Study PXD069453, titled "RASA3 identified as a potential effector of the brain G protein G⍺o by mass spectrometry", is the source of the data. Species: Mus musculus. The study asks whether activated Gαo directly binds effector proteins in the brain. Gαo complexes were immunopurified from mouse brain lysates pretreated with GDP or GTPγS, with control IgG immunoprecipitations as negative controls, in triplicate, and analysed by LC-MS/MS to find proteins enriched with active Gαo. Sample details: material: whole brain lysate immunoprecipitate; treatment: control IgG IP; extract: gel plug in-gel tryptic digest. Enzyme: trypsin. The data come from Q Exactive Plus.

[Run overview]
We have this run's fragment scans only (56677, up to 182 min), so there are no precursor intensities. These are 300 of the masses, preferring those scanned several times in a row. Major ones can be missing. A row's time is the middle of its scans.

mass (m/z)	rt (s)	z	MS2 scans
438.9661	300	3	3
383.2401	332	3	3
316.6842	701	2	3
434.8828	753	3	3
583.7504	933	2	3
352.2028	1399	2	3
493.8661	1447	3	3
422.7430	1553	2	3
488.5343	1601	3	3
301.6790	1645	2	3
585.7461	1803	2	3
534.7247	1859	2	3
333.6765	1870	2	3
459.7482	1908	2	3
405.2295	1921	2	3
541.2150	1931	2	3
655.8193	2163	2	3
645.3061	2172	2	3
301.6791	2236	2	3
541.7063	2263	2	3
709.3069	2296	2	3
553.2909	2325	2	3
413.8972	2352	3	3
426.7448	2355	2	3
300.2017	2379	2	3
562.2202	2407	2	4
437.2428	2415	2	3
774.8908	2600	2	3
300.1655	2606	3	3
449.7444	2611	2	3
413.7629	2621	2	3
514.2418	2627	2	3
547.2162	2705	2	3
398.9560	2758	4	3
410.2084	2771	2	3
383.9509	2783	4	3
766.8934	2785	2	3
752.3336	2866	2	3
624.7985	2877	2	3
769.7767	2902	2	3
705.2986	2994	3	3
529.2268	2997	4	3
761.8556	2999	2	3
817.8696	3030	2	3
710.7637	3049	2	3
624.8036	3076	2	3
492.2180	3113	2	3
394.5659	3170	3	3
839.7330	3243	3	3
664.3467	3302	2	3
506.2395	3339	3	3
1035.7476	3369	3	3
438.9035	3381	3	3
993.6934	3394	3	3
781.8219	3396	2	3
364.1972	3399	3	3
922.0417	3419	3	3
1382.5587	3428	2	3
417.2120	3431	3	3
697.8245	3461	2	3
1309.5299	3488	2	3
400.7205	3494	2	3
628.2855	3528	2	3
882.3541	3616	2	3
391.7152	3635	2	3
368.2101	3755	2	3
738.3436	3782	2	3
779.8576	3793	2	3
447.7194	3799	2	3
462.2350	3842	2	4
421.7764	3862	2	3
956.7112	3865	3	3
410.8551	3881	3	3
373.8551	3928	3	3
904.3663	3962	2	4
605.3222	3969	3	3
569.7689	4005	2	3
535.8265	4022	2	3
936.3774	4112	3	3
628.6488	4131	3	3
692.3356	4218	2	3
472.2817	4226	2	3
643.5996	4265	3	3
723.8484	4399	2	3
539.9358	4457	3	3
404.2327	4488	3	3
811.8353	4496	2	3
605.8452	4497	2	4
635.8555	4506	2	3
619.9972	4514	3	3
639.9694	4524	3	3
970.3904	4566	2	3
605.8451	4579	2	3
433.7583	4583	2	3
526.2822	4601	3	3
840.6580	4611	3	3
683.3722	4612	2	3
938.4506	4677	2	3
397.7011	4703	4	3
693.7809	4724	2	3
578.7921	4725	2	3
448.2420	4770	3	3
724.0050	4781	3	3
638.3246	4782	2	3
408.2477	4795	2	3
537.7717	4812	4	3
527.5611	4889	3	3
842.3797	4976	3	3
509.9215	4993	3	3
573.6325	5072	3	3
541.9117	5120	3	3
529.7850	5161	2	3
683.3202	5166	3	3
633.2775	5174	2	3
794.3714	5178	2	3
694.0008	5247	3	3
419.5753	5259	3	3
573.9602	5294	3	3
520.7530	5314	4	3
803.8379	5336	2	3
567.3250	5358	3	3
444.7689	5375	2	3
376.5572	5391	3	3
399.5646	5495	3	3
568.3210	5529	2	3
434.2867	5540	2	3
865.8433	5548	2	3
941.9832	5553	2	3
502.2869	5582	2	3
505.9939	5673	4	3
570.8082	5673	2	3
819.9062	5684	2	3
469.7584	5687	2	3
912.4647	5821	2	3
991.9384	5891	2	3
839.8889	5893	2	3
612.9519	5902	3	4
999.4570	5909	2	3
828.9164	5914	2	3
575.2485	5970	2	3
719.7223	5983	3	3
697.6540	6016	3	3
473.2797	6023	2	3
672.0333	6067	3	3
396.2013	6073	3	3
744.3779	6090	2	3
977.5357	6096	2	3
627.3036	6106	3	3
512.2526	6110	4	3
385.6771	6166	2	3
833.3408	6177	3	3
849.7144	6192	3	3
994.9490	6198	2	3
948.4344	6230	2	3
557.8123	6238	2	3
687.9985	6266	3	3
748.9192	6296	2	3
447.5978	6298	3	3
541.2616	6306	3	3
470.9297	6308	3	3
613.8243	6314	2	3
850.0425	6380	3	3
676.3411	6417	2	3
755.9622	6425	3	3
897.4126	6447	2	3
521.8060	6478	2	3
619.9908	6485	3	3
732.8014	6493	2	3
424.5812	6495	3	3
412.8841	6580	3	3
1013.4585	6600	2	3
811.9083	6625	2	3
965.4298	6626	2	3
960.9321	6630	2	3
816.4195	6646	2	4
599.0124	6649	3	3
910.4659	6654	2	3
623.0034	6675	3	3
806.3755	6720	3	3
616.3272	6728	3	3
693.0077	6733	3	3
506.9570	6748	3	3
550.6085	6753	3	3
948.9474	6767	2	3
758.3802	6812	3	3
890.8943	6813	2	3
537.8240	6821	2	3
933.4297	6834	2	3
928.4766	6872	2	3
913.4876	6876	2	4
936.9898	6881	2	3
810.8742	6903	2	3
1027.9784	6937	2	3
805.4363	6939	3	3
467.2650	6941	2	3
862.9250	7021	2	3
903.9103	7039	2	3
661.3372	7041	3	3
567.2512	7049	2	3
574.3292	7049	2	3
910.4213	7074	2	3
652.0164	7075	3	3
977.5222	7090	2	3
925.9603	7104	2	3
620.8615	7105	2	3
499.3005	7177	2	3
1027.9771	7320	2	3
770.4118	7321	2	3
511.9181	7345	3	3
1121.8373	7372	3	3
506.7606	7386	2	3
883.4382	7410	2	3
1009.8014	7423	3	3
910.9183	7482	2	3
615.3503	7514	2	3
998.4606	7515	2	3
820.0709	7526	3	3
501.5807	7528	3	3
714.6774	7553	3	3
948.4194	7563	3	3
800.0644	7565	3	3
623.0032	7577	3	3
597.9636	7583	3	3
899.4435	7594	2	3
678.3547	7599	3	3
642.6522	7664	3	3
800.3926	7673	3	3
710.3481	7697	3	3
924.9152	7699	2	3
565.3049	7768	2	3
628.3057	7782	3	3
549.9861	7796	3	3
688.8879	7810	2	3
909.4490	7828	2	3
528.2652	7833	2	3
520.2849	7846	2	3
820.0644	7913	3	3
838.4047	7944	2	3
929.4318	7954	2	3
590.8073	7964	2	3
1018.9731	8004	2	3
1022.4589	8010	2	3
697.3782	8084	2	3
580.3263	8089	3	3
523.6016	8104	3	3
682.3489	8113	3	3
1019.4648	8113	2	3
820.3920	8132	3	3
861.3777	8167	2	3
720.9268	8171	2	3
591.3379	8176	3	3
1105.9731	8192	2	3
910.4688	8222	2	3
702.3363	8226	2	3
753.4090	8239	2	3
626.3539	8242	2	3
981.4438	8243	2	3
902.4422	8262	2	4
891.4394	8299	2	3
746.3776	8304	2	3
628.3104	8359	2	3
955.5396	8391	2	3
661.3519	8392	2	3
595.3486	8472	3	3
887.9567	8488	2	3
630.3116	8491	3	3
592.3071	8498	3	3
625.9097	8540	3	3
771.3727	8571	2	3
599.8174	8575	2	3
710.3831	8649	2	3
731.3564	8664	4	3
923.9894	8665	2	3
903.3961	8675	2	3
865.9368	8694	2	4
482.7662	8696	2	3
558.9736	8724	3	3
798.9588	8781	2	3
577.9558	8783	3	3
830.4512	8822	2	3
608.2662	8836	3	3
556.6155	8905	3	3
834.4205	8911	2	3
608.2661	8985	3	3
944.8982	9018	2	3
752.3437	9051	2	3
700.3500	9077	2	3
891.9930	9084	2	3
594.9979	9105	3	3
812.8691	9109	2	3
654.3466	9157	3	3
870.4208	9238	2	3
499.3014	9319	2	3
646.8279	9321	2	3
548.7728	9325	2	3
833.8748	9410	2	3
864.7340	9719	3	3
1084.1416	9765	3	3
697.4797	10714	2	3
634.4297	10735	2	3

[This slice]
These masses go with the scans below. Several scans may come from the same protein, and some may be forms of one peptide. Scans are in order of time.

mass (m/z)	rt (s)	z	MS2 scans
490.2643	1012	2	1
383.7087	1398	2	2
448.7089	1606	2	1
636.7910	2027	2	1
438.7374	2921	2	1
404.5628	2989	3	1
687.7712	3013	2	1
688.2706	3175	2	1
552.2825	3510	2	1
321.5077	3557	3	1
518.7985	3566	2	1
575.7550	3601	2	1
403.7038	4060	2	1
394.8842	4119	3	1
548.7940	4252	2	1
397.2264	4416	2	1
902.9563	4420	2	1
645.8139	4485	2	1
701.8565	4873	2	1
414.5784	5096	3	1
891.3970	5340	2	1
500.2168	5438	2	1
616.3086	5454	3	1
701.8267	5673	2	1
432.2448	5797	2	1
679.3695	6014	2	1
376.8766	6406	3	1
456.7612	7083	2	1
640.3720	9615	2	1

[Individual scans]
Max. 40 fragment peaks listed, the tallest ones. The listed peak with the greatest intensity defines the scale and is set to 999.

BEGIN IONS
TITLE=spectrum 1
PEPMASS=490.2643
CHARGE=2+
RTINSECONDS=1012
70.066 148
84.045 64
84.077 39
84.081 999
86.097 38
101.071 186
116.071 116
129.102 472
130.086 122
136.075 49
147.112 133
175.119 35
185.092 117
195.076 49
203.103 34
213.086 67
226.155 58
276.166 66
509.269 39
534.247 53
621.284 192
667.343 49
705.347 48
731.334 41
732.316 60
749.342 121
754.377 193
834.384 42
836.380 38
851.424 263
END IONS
Ions assigned:
mz,ion
147.112,y1
509.269,y4
667.343,y6
754.377,y7
851.424,y8
226.155,b2
705.347,b7
129.102,y1-18
130.086,y1-17
834.384,y8-17
70.066,immonium P
84.045,immonium Q-17
84.081,immonium K-17
101.071,immonium Q
136.075,immonium Y
Peptide candidates:
  KPSSAAYQK	almost certain, 99%
Protein: Syndecan-2 (Sdc2, P43407)

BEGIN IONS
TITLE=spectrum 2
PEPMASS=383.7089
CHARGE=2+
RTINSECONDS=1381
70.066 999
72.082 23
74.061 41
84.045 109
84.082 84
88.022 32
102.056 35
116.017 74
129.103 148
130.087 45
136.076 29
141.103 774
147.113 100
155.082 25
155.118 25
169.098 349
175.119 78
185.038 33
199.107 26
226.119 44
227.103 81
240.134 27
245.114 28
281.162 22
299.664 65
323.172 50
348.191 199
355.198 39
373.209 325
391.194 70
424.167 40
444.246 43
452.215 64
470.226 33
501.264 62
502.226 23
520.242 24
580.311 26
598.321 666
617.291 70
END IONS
Ions assigned:
mz,ion
147.113,y1
373.209,y3
444.246,y4
501.264,y5
598.321,y6
299.664,y6^2+
348.191,y7^2+
169.098,b2
323.172,b4
129.103,y1-18
130.087,y1-17
355.198,y3-18
580.311,y6-18
141.103,a2
155.082,PG internal
199.107,PE-28 internal
226.119,PGA internal
227.103,PE internal
452.215,PGAPE internal
70.066,immonium P
84.045,immonium E-18
84.082,immonium K-17
102.056,immonium E
Peptide candidates:
  APPGAPEK	almost certain, 99%
Protein: Synaptophysin (Syp, Q62277)

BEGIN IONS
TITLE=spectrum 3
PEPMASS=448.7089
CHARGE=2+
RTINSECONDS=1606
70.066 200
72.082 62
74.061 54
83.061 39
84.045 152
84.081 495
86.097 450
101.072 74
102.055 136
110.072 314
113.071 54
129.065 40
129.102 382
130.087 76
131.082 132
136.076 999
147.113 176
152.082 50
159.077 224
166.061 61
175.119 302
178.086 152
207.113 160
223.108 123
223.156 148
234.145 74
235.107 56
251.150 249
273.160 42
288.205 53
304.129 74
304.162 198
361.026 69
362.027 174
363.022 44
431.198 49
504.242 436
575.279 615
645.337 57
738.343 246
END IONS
Ions assigned:
mz,ion
175.119,y1
304.162,y2
504.242,y4
575.279,y5
738.343,y6
159.077,b2
304.129,b3-18
131.082,a2
207.113,YA-28 internal
235.107,YA internal
84.045,immonium E-18
102.055,immonium E
136.076,immonium Y
Peptide candidates:
  ASYAAEER	almost certain, 99%
Protein: Vacuolar protein sorting-associated protein 16 homolog (Vps16, Q920Q4)

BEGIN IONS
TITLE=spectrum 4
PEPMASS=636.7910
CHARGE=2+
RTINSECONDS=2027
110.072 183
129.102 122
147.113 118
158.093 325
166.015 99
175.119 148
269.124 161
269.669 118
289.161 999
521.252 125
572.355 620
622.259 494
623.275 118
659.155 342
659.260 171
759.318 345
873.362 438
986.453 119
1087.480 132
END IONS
Ions assigned:
mz,ion
175.119,y1
289.161,y2
622.259,y5
759.318,y6
873.362,y7
986.453,y8
1087.480,y9
269.124,b3-18
158.093,a2
110.072,immonium H
Peptide candidates:
  NATLNHMSDNR	almost certain, 99%
Protein: Bridge-like lipid transfer protein family member 3B (Bltp3b, A2RSJ4)

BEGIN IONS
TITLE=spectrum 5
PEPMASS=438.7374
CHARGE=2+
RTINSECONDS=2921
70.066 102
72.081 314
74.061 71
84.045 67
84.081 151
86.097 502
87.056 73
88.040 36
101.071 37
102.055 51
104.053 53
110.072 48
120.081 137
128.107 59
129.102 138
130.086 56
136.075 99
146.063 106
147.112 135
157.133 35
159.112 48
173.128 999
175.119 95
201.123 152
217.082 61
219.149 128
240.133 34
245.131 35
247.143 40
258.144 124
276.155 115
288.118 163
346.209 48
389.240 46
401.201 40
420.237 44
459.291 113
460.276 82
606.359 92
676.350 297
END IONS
Ions assigned:
mz,ion
147.112,y1
276.155,y2
389.240,y3
460.276,y4
676.350,y6
201.123,b2
129.102,y1-18
130.086,y1-17
258.144,y2-18
173.128,a2
217.082,SE internal
288.118,SEA internal
401.201,LSEA internal
84.045,immonium E-18
84.081,immonium K-17
86.097,immonium L/I
102.055,immonium E
Peptide candidates:
  SLSEAIEK	almost certain, 99%
Protein: Bridge-like lipid transfer protein family member 3B (Bltp3b, A2RSJ4)

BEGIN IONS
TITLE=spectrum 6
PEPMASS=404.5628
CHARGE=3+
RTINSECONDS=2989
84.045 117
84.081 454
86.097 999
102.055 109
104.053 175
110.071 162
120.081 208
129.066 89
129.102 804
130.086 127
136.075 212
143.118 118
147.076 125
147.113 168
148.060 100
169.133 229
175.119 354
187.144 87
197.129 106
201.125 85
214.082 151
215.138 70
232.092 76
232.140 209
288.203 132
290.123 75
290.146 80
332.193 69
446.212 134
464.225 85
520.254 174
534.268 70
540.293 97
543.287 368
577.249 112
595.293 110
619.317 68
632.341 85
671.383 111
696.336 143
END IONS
Ions assigned:
mz,ion
175.119,y1
232.140,y2
543.287,y5
671.383,y6
232.092,b3
214.082,b3-18
147.076,a2
84.081,immonium K-17
86.097,immonium L/I
Peptide candidates:
  SSGIPVKPVN[Deamidated]GR	more likely than not, 70%
Protein: Neuron navigator 1 (Nav1, Q8CH77), if the peptide is right

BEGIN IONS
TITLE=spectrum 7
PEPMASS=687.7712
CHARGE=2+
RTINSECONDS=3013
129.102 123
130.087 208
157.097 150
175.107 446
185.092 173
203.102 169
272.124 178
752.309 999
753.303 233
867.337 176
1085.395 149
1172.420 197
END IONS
Ions assigned:
mz,ion
752.309,y6
867.337,y7
1085.395,y9
1172.420,y10
203.102,b2
185.092,b2-18
272.124,b3-18
175.107,a2
Peptide candidates:
  TTSSMDPSDM[Oxidation]MR	about even, 45%
  TTSSMDPSDMM[Oxidation]R	about even, 45%
The doubt is over which residue is modified.
Protein: MAP/microtubule affinity-regulating kinase 3 (Mark3, Q03141)

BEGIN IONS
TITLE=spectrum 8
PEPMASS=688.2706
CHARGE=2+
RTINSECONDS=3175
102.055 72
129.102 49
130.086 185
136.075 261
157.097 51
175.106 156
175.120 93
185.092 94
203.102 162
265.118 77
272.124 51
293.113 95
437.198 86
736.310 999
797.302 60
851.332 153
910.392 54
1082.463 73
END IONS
Ions assigned:
mz,ion
175.120,y1
437.198,y3
736.310,y6
851.332,y7
203.102,b2
185.092,b2-18
272.124,b3-18
175.106,a2
Peptide candidates:
  TTSSM[Oxidation]DPSDMMR as its M+1 isotope	highly likely, 90%
Protein: MAP/microtubule affinity-regulating kinase 3 (Mark3, Q03141)

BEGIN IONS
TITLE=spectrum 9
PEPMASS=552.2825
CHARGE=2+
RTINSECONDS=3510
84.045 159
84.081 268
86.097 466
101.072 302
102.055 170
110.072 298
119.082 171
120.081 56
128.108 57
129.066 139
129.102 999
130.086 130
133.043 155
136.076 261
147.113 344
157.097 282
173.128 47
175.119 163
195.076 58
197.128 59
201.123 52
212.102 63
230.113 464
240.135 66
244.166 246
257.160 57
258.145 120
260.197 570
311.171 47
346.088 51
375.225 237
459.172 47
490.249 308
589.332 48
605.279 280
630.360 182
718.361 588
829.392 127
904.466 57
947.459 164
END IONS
Ions assigned:
mz,ion
147.113,y1
260.197,y2
375.225,y3
490.249,y4
605.279,y5
718.361,y6
947.459,y8
157.097,b2
258.145,b3
130.086,y1-17
829.392,y7-17
240.135,b3-18
129.102,a2
173.128,VT-28 internal
201.123,VT internal
212.102,TQ-18 internal
230.113,TQ internal
346.088,DN[Deamidated]D internal
459.172,IDN[Deamidated]D internal
84.045,immonium Q-17
84.081,immonium K-17
86.097,immonium L/I
101.072,immonium Q
Peptide candidates:
  GVTQIDN[Deamidated]DLK	almost certain, 99%
Protein: V-type proton ATPase subunit C 1 (Atp6v1c1, Q9Z1G3)

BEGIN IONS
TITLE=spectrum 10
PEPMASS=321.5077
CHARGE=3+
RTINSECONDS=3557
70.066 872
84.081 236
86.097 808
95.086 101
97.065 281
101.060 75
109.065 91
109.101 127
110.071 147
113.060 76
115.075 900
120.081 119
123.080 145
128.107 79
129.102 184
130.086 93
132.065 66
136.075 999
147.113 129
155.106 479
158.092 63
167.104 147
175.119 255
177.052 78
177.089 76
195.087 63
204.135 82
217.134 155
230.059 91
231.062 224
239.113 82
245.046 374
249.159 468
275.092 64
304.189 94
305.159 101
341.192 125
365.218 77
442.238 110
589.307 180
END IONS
Ions assigned:
mz,ion
147.113,y1
204.135,y2
341.192,y3
442.238,y4
589.307,y5
129.102,y1-18
130.086,y1-17
249.159,a2
195.087,HG internal
239.113,TH internal
70.066,immonium P
84.081,immonium K-17
86.097,immonium L/I
110.071,immonium H
120.081,immonium F
136.075,immonium Y
Peptide candidates:
  YIPFTHGK	almost certain, 99%
Protein: Protein RER1 (Rer1, Q9CQU3)

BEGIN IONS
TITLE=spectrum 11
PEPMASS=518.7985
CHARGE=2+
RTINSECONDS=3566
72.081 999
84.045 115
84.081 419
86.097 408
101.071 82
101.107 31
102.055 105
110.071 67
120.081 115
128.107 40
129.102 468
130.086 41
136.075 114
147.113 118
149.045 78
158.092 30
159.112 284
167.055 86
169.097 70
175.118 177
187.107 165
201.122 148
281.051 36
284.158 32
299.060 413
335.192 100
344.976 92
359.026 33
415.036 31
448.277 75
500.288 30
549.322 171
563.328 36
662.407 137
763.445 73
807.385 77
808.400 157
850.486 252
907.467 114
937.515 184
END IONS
Ions assigned:
mz,ion
147.113,y1
335.192,y3
448.277,y4
549.322,y5
662.407,y6
850.486,y8
937.515,y9
187.107,b2
129.102,y1-18
130.086,y1-17
169.097,b2-18
159.112,a2
72.081,immonium V
84.081,immonium K-17
86.097,immonium L/I
101.107,immonium K
Peptide candidates:
  VSSTLTLTSK	almost certain, 99%
Protein: FERRY endosomal RAB5 effector complex subunit 3 (Ferry3, Q91YN0)

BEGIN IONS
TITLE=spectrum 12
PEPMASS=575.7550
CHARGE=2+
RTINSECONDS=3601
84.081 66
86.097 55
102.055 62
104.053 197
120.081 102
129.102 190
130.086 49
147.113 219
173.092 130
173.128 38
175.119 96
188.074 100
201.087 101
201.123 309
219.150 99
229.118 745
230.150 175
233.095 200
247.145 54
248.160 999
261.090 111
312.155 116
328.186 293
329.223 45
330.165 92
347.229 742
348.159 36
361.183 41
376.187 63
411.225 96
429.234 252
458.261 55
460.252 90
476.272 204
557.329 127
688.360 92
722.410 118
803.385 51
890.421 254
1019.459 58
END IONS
Ions assigned:
mz,ion
175.119,y1
361.183,y3
460.252,y4
688.360,y6
803.385,y7
890.421,y8
1019.459,y9
261.090,b2
233.095,a2
86.097,immonium L/I
102.055,immonium E
104.053,immonium M
Peptide candidates:
  MESDLDVADR	almost certain, 99%
Protein: Synaptosomal-associated protein 47 (Snap47, Q8R570)

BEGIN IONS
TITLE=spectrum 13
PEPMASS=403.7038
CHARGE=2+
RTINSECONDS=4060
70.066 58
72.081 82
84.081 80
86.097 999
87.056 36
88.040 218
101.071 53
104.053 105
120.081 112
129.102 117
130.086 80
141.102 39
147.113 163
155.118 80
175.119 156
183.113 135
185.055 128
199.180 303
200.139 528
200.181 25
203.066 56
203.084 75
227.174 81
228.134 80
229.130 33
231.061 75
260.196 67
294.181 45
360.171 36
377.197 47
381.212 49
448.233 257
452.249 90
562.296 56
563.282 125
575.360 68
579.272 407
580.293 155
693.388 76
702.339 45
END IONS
Ions assigned:
mz,ion
175.119,y1
377.197,y3
448.233,y4
579.272,y5
228.134,b2
229.130,y2-17
360.171,y3-17
87.056,a1
200.139,a2
203.084,MA internal
86.097,immonium L/I
104.053,immonium M
Peptide candidates:
  NLMAMAR	almost certain, 98%
Protein: Synaptic vesicle membrane protein VAT-1 homolog (Vat1, Q62465)

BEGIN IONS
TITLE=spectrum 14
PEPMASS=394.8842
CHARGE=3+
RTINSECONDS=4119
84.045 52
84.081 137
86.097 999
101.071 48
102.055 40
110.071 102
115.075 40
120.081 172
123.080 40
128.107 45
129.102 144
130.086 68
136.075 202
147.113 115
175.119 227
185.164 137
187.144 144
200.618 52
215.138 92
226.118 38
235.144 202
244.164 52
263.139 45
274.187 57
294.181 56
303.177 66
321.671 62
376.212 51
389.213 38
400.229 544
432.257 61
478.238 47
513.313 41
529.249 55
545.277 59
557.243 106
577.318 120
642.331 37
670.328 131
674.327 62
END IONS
Ions assigned:
mz,ion
175.119,y1
303.177,y2
400.229,y3
200.618,y3^2+
513.313,y4
557.243,b5
670.328,b6
529.249,a5
642.331,a6
226.118,PQ internal
84.045,immonium Q-17
86.097,immonium L/I
101.071,immonium Q
110.071,immonium H
120.081,immonium F
Peptide candidates:
  SGQHFLIPQR	almost certain, 99%
Protein: ARF GTPase-activating protein GIT2 (Git2, Q9JLQ2)

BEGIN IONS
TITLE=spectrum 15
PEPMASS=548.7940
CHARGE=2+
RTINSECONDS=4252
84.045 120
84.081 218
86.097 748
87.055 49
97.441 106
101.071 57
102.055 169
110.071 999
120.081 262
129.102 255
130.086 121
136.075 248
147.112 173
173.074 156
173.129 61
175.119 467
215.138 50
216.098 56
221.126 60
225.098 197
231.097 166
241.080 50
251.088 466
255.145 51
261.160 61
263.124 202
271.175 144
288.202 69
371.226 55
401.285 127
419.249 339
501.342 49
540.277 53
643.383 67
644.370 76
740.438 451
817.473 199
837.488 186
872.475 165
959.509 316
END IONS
Ions assigned:
mz,ion
175.119,y1
288.202,y2
401.285,y3
643.383,y5
740.438,y6
837.488,y7
419.249,y7^2+
271.175,y2-17
241.080,b2-18
102.055,a1
231.097,a2
84.045,immonium E-18
86.097,immonium L/I
87.055,immonium N
101.071,immonium Q
Peptide candidates:
  EEPPQNLLR as its M+1 isotope	highly likely, 85%
Protein: Protein-L-isoaspartate O-methyltransferase domain-containing protein 1 (Pcmtd1, P59913)

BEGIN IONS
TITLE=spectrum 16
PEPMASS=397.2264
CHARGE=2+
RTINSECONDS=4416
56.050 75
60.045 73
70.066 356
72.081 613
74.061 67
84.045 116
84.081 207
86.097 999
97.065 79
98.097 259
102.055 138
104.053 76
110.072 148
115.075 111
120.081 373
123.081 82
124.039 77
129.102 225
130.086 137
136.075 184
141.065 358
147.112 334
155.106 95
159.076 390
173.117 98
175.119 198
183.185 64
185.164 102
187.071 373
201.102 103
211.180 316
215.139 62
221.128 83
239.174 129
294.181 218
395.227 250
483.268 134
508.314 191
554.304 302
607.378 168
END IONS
Ions assigned:
mz,ion
147.112,y1
294.181,y2
395.227,y3
508.314,y4
607.378,y5
187.071,b2
129.102,y1-18
130.086,y1-17
159.076,a2
215.139,LT internal
72.081,immonium V
74.061,immonium T
84.045,immonium E-18
84.081,immonium K-17
86.097,immonium L/I
102.055,immonium E
120.081,immonium F
Peptide candidates:
  GEVLTFK	almost certain, 99%
Protein: Bridge-like lipid transfer protein family member 3B (Bltp3b, A2RSJ4)

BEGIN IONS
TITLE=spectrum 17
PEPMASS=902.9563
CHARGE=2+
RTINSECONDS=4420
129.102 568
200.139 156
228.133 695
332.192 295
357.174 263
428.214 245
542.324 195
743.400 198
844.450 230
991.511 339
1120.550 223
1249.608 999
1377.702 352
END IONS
Ions assigned:
mz,ion
332.192,y3
542.324,y5
743.400,y8
844.450,y9
991.511,y10
1120.550,y11
1249.608,y12
1377.702,y13
228.133,b2
357.174,b3
428.214,b4
129.102,y1-18
200.139,a2
Peptide candidates:
  LNEAKEEFTSGGPLGQK	almost certain, 99%
Protein: Platelet-activating factor acetylhydrolase IB subunit beta (Pafah1b1, P63005)

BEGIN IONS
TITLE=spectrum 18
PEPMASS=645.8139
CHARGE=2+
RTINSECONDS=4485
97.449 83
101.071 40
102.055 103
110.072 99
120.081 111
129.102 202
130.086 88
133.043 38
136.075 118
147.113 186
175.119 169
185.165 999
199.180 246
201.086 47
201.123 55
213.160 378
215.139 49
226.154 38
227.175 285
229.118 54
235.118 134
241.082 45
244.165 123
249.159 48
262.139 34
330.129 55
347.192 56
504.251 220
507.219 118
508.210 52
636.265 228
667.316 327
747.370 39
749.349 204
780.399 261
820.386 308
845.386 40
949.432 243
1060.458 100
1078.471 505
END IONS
Ions assigned:
mz,ion
147.113,y1
747.370,y7
949.432,y9
1078.471,y10
213.160,b2
845.386,b8
129.102,y1-18
130.086,y1-17
1060.458,y10-18
185.165,a2
102.055,immonium E
Peptide candidates:
  LVESDSDVNANK	highly likely, 90%
Protein: Neuron navigator 1 (Nav1, Q8CH77)

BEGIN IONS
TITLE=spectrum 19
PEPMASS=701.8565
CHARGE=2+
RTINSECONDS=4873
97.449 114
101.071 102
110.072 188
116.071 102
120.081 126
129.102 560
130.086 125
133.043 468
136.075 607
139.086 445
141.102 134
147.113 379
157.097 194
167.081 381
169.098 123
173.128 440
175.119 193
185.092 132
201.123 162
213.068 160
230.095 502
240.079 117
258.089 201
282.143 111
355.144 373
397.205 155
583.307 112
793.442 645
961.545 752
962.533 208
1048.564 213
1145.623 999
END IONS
Ions assigned:
mz,ion
147.113,y1
397.205,y3
583.307,y5
793.442,y7
961.545,y9
1048.564,y10
1145.623,y11
258.089,b2
355.144,b3
129.102,y1-18
130.086,y1-17
240.079,b2-18
133.043,a1
230.095,a2
141.102,PA-28 internal
157.097,PS-28 internal
167.081,PS-18 internal
169.098,PA internal
173.128,LS-28 internal
185.092,PS internal
201.123,LS internal
282.143,PPS internal
136.075,immonium Y
Peptide candidates:
  C[Carbamidomethyl]PPSPAPLSVSYK	almost certain, 99%
Protein: Bridge-like lipid transfer protein family member 3B (Bltp3b, A2RSJ4)

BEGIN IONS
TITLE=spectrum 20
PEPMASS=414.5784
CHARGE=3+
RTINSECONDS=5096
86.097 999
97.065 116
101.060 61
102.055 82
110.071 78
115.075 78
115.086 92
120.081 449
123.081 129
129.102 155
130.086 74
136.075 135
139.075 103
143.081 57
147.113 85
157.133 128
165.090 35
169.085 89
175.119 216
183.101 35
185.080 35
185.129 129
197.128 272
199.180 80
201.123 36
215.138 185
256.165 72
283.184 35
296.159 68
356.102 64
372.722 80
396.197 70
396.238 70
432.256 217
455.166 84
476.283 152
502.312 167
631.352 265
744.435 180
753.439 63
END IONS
Ions assigned:
mz,ion
175.119,y1
502.312,y4
631.352,y5
744.435,y6
372.722,y6^2+
296.159,b3-18
102.055,a1
215.138,a2
115.086,AA-28 internal
143.081,AA internal
157.133,LA-28 internal
185.129,LA internal
256.165,LAA internal
86.097,immonium L/I
Peptide candidates:
  ELAALLEAQKR	highly likely, 90%
Protein: Isoform 2 of Serine/threonine-protein kinase TAO2 (Taok2, Q6ZQ29-2) (or a close relative)

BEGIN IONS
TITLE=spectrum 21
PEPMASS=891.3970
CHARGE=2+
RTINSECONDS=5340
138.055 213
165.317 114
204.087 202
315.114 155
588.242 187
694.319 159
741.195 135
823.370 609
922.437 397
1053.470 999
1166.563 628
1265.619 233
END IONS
Ions assigned:
mz,ion
694.319,y6
823.370,y7
922.437,y8
1053.470,y9
1166.563,y10
1265.619,y11
315.114,b3
Peptide candidates:
  C[Carbamidomethyl]PGSDVIMVENANYGR	highly likely, 90%
Protein: Adhesion G protein-coupled receptor L1 (Adgrl1, Q80TR1)

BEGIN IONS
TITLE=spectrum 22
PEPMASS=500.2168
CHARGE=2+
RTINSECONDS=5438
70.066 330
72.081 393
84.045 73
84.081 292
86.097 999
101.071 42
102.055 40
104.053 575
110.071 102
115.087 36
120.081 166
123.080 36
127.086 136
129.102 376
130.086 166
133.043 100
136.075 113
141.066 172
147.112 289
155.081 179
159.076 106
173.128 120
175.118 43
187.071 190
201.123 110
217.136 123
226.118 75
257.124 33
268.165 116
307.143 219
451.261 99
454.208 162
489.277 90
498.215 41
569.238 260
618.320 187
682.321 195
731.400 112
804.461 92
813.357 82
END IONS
Ions assigned:
mz,ion
147.112,y1
307.143,y2
454.208,y3
569.238,y4
682.321,y5
813.357,y6
187.071,b2
129.102,y1-18
130.086,y1-17
159.076,a2
84.081,immonium K-17
86.097,immonium L/I
104.053,immonium M
120.081,immonium F
133.043,immonium C(cam)
Peptide candidates:
  ADMLDFC[Carbamidomethyl]K	almost certain, 99%
Protein: FERRY endosomal RAB5 effector complex subunit 3 (Ferry3, Q91YN0)

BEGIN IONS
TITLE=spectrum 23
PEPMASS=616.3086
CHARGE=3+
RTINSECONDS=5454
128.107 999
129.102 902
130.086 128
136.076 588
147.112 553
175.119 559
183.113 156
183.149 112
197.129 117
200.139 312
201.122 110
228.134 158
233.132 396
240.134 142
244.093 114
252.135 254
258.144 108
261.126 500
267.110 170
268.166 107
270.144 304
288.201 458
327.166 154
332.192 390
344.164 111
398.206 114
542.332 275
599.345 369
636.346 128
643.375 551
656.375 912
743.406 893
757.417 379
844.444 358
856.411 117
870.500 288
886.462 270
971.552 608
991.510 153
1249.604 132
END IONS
Compared with scan 17, the neutral mass is about 42.01 Da heavier. Shared peaks include that scan's y3, y5, y8, y9, y10 and y12. Shifted by that mass: that scan's b2 to 270.144.
Ions assigned:
mz,ion
147.112,y1
332.192,y3
542.332,y5
599.345,y6
656.375,y7
743.406,y8
844.444,y9
991.510,y10
1249.604,y12
270.144,b2
856.411,b7
129.102,y1-18
130.086,y1-17
258.144,y2-17
252.135,b2-18
128.107,a1
200.139,AK internal
244.093,NE internal
268.166,GPL internal
Peptide candidates:
  [Acetyl]-LNEAKEEFTSGGPLGQK	highly likely, 85%
Protein: Platelet-activating factor acetylhydrolase IB subunit beta (Pafah1b1, P63005)

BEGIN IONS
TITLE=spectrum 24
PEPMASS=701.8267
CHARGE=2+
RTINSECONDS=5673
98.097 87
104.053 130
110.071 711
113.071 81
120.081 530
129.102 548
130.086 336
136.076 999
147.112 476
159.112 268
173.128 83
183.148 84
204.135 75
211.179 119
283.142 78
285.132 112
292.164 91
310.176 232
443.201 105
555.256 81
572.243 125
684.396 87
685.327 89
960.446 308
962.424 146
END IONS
Ions assigned:
mz,ion
147.112,y1
310.176,y2
555.256,y4
960.446,y7
443.201,b4
572.243,b5
685.327,b6
962.424,b8
129.102,y1-18
130.086,y1-17
292.164,y2-18
285.132,FH internal
104.053,immonium M
110.071,immonium H
120.081,immonium F
136.076,immonium Y
Peptide candidates:
  ASFHELYNMYK	almost certain, 99%
Protein: Unconventional myosin-VI (Myo6, Q64331)

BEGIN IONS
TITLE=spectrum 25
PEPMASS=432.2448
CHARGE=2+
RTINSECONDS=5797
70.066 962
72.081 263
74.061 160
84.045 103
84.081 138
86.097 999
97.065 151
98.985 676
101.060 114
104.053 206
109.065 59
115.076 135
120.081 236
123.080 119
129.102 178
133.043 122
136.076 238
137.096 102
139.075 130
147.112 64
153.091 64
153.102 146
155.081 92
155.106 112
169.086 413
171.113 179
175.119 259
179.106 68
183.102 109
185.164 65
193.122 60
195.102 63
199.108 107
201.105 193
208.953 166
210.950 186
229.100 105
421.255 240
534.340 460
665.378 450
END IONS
Ions assigned:
mz,ion
175.119,y1
421.255,y3
534.340,y4
665.378,y5
199.108,b2
74.061,a1
171.113,a2
201.105,PM-28 internal
229.100,PM internal
70.066,immonium P
72.081,immonium V
86.097,immonium L/I
104.053,immonium M
120.081,immonium F
Peptide candidates:
  TPMLFVR	almost certain, 98%
Protein: Kelch repeat and BTB domain-containing protein 2 (Kbtbd2, G3X9X1)

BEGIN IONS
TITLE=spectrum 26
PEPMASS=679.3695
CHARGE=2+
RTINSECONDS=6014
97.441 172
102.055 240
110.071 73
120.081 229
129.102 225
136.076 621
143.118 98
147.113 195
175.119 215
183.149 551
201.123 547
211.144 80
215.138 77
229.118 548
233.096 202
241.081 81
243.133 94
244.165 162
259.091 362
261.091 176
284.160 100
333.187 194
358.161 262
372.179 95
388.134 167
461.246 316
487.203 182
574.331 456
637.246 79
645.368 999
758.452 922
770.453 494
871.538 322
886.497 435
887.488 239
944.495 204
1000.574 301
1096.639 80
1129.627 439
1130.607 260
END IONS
Ions assigned:
mz,ion
175.119,y1
333.187,y3
461.246,y4
574.331,y5
645.368,y6
758.452,y7
871.538,y8
1000.574,y9
1129.627,y10
229.118,b2
358.161,b3
487.203,b4
201.123,a2
215.138,EL-28 internal
241.081,EE-18 internal
243.133,EL internal
259.091,EE internal
372.179,EEL internal
388.134,EEE internal
102.055,immonium E
Peptide candidates:
  VEEELLALQTGR	almost certain, 99%
Protein: Isoform 2 of Serine/threonine-protein kinase TAO2 (Taok2, Q6ZQ29-2) (or a close relative)

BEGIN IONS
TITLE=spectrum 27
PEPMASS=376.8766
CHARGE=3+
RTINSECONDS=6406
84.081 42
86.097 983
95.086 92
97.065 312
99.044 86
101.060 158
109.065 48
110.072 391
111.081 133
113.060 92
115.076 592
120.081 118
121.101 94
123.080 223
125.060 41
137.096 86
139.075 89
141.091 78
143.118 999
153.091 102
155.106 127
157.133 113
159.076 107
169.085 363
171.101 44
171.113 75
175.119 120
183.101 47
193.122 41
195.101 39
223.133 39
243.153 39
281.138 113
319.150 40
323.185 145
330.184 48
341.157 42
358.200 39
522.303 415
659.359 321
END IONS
Ions assigned:
mz,ion
175.119,y1
522.303,y4
659.359,y5
330.184,y5^2+
171.113,b2
143.118,a2
86.097,immonium L/I
110.072,immonium H
120.081,immonium F
Peptide candidates:
  GIDAIHSIFR	highly likely, 90%
Protein: Bridge-like lipid transfer protein family member 3B (Bltp3b, A2RSJ4)

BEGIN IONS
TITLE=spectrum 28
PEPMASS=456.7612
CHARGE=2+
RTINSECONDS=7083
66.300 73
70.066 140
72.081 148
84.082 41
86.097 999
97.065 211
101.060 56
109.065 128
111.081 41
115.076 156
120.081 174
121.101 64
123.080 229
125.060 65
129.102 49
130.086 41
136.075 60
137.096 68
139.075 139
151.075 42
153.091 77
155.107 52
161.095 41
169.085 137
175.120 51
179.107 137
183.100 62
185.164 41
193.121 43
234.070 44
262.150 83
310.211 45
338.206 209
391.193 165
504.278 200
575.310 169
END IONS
Ions assigned:
mz,ion
175.120,y1
262.150,y2
391.193,y3
504.278,y4
575.310,y5
338.206,b3
310.211,a3
86.097,immonium L/I
Peptide candidates:
  [Gln->pyro-Glu]-QLLALESR	almost certain, 99%
Protein: Isoform 2 of Serine/threonine-protein kinase TAO2 (Taok2, Q6ZQ29-2) (or a close relative)

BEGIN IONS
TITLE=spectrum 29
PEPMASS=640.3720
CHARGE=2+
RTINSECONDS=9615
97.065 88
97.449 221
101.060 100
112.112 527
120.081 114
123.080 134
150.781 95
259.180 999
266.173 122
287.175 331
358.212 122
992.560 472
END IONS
Ions assigned: -
Peptide candidates: none found

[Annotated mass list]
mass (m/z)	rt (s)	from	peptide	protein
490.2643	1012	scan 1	KPSSAAYQK	Sdc2
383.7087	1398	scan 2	APPGAPEK	Syp
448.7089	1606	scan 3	ASYAAEER	Vps16
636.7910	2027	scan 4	NATLNHMSDNR	Bltp3b
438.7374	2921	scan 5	SLSEAIEK	Bltp3b
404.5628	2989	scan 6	SSGIPVKPVN[Deamidated]GR (uncertain)	Nav1, if the peptide is right
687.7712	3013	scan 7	TTSSMDPSDM[Oxidation]MR (site uncertain)	Mark3
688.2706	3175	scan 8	TTSSM[Oxidation]DPSDMMR as its M+1 isotope	Mark3
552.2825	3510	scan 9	GVTQIDN[Deamidated]DLK	Atp6v1c1
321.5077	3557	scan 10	YIPFTHGK	Rer1
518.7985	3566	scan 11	VSSTLTLTSK	Ferry3
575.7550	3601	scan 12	MESDLDVADR	Snap47
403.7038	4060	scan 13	NLMAMAR	Vat1
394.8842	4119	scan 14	SGQHFLIPQR	Git2
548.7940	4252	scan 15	EEPPQNLLR as its M+1 isotope	Pcmtd1
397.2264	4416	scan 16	GEVLTFK	Bltp3b
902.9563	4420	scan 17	LNEAKEEFTSGGPLGQK	Pafah1b1
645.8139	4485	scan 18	LVESDSDVNANK	Nav1
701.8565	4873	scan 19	C[Carbamidomethyl]PPSPAPLSVSYK	Bltp3b
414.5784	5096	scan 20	ELAALLEAQKR	Taok2 (or a close relative)
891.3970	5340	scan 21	C[Carbamidomethyl]PGSDVIMVENANYGR	Adgrl1
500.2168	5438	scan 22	ADMLDFC[Carbamidomethyl]K	Ferry3
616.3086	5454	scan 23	[Acetyl]-LNEAKEEFTSGGPLGQK	Pafah1b1
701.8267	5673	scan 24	ASFHELYNMYK	Myo6
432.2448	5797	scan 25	TPMLFVR	Kbtbd2
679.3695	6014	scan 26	VEEELLALQTGR	Taok2 (or a close relative)
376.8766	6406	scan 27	GIDAIHSIFR	Bltp3b
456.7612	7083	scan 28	[Gln->pyro-Glu]-QLLALESR	Taok2 (or a close relative)
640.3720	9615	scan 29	unassigned	-

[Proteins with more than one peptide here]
- Scans 4, 5, 16, 19 and 27: 5 peptides of Bridge-like lipid transfer protein family member 3B (Bltp3b, A2RSJ4). These scans cover residues 175-181, 259-266, 921-931, 1038-1047 and 1089-1101 of its 1457 residues.
- Scans 11 and 22: 2 peptides of FERRY endosomal RAB5 effector complex subunit 3 (Ferry3, Q91YN0). These scans cover residues 293-300 and 542-551 of its 552 residues.
- Scans 20, 26 and 28: 3 peptides of Isoform 2 of Serine/threonine-protein kinase TAO2 (Taok2, Q6ZQ29-2). These scans cover residues 512-519, 582-592 and 884-895 of its 1055 residues. Each could also come from a close relative.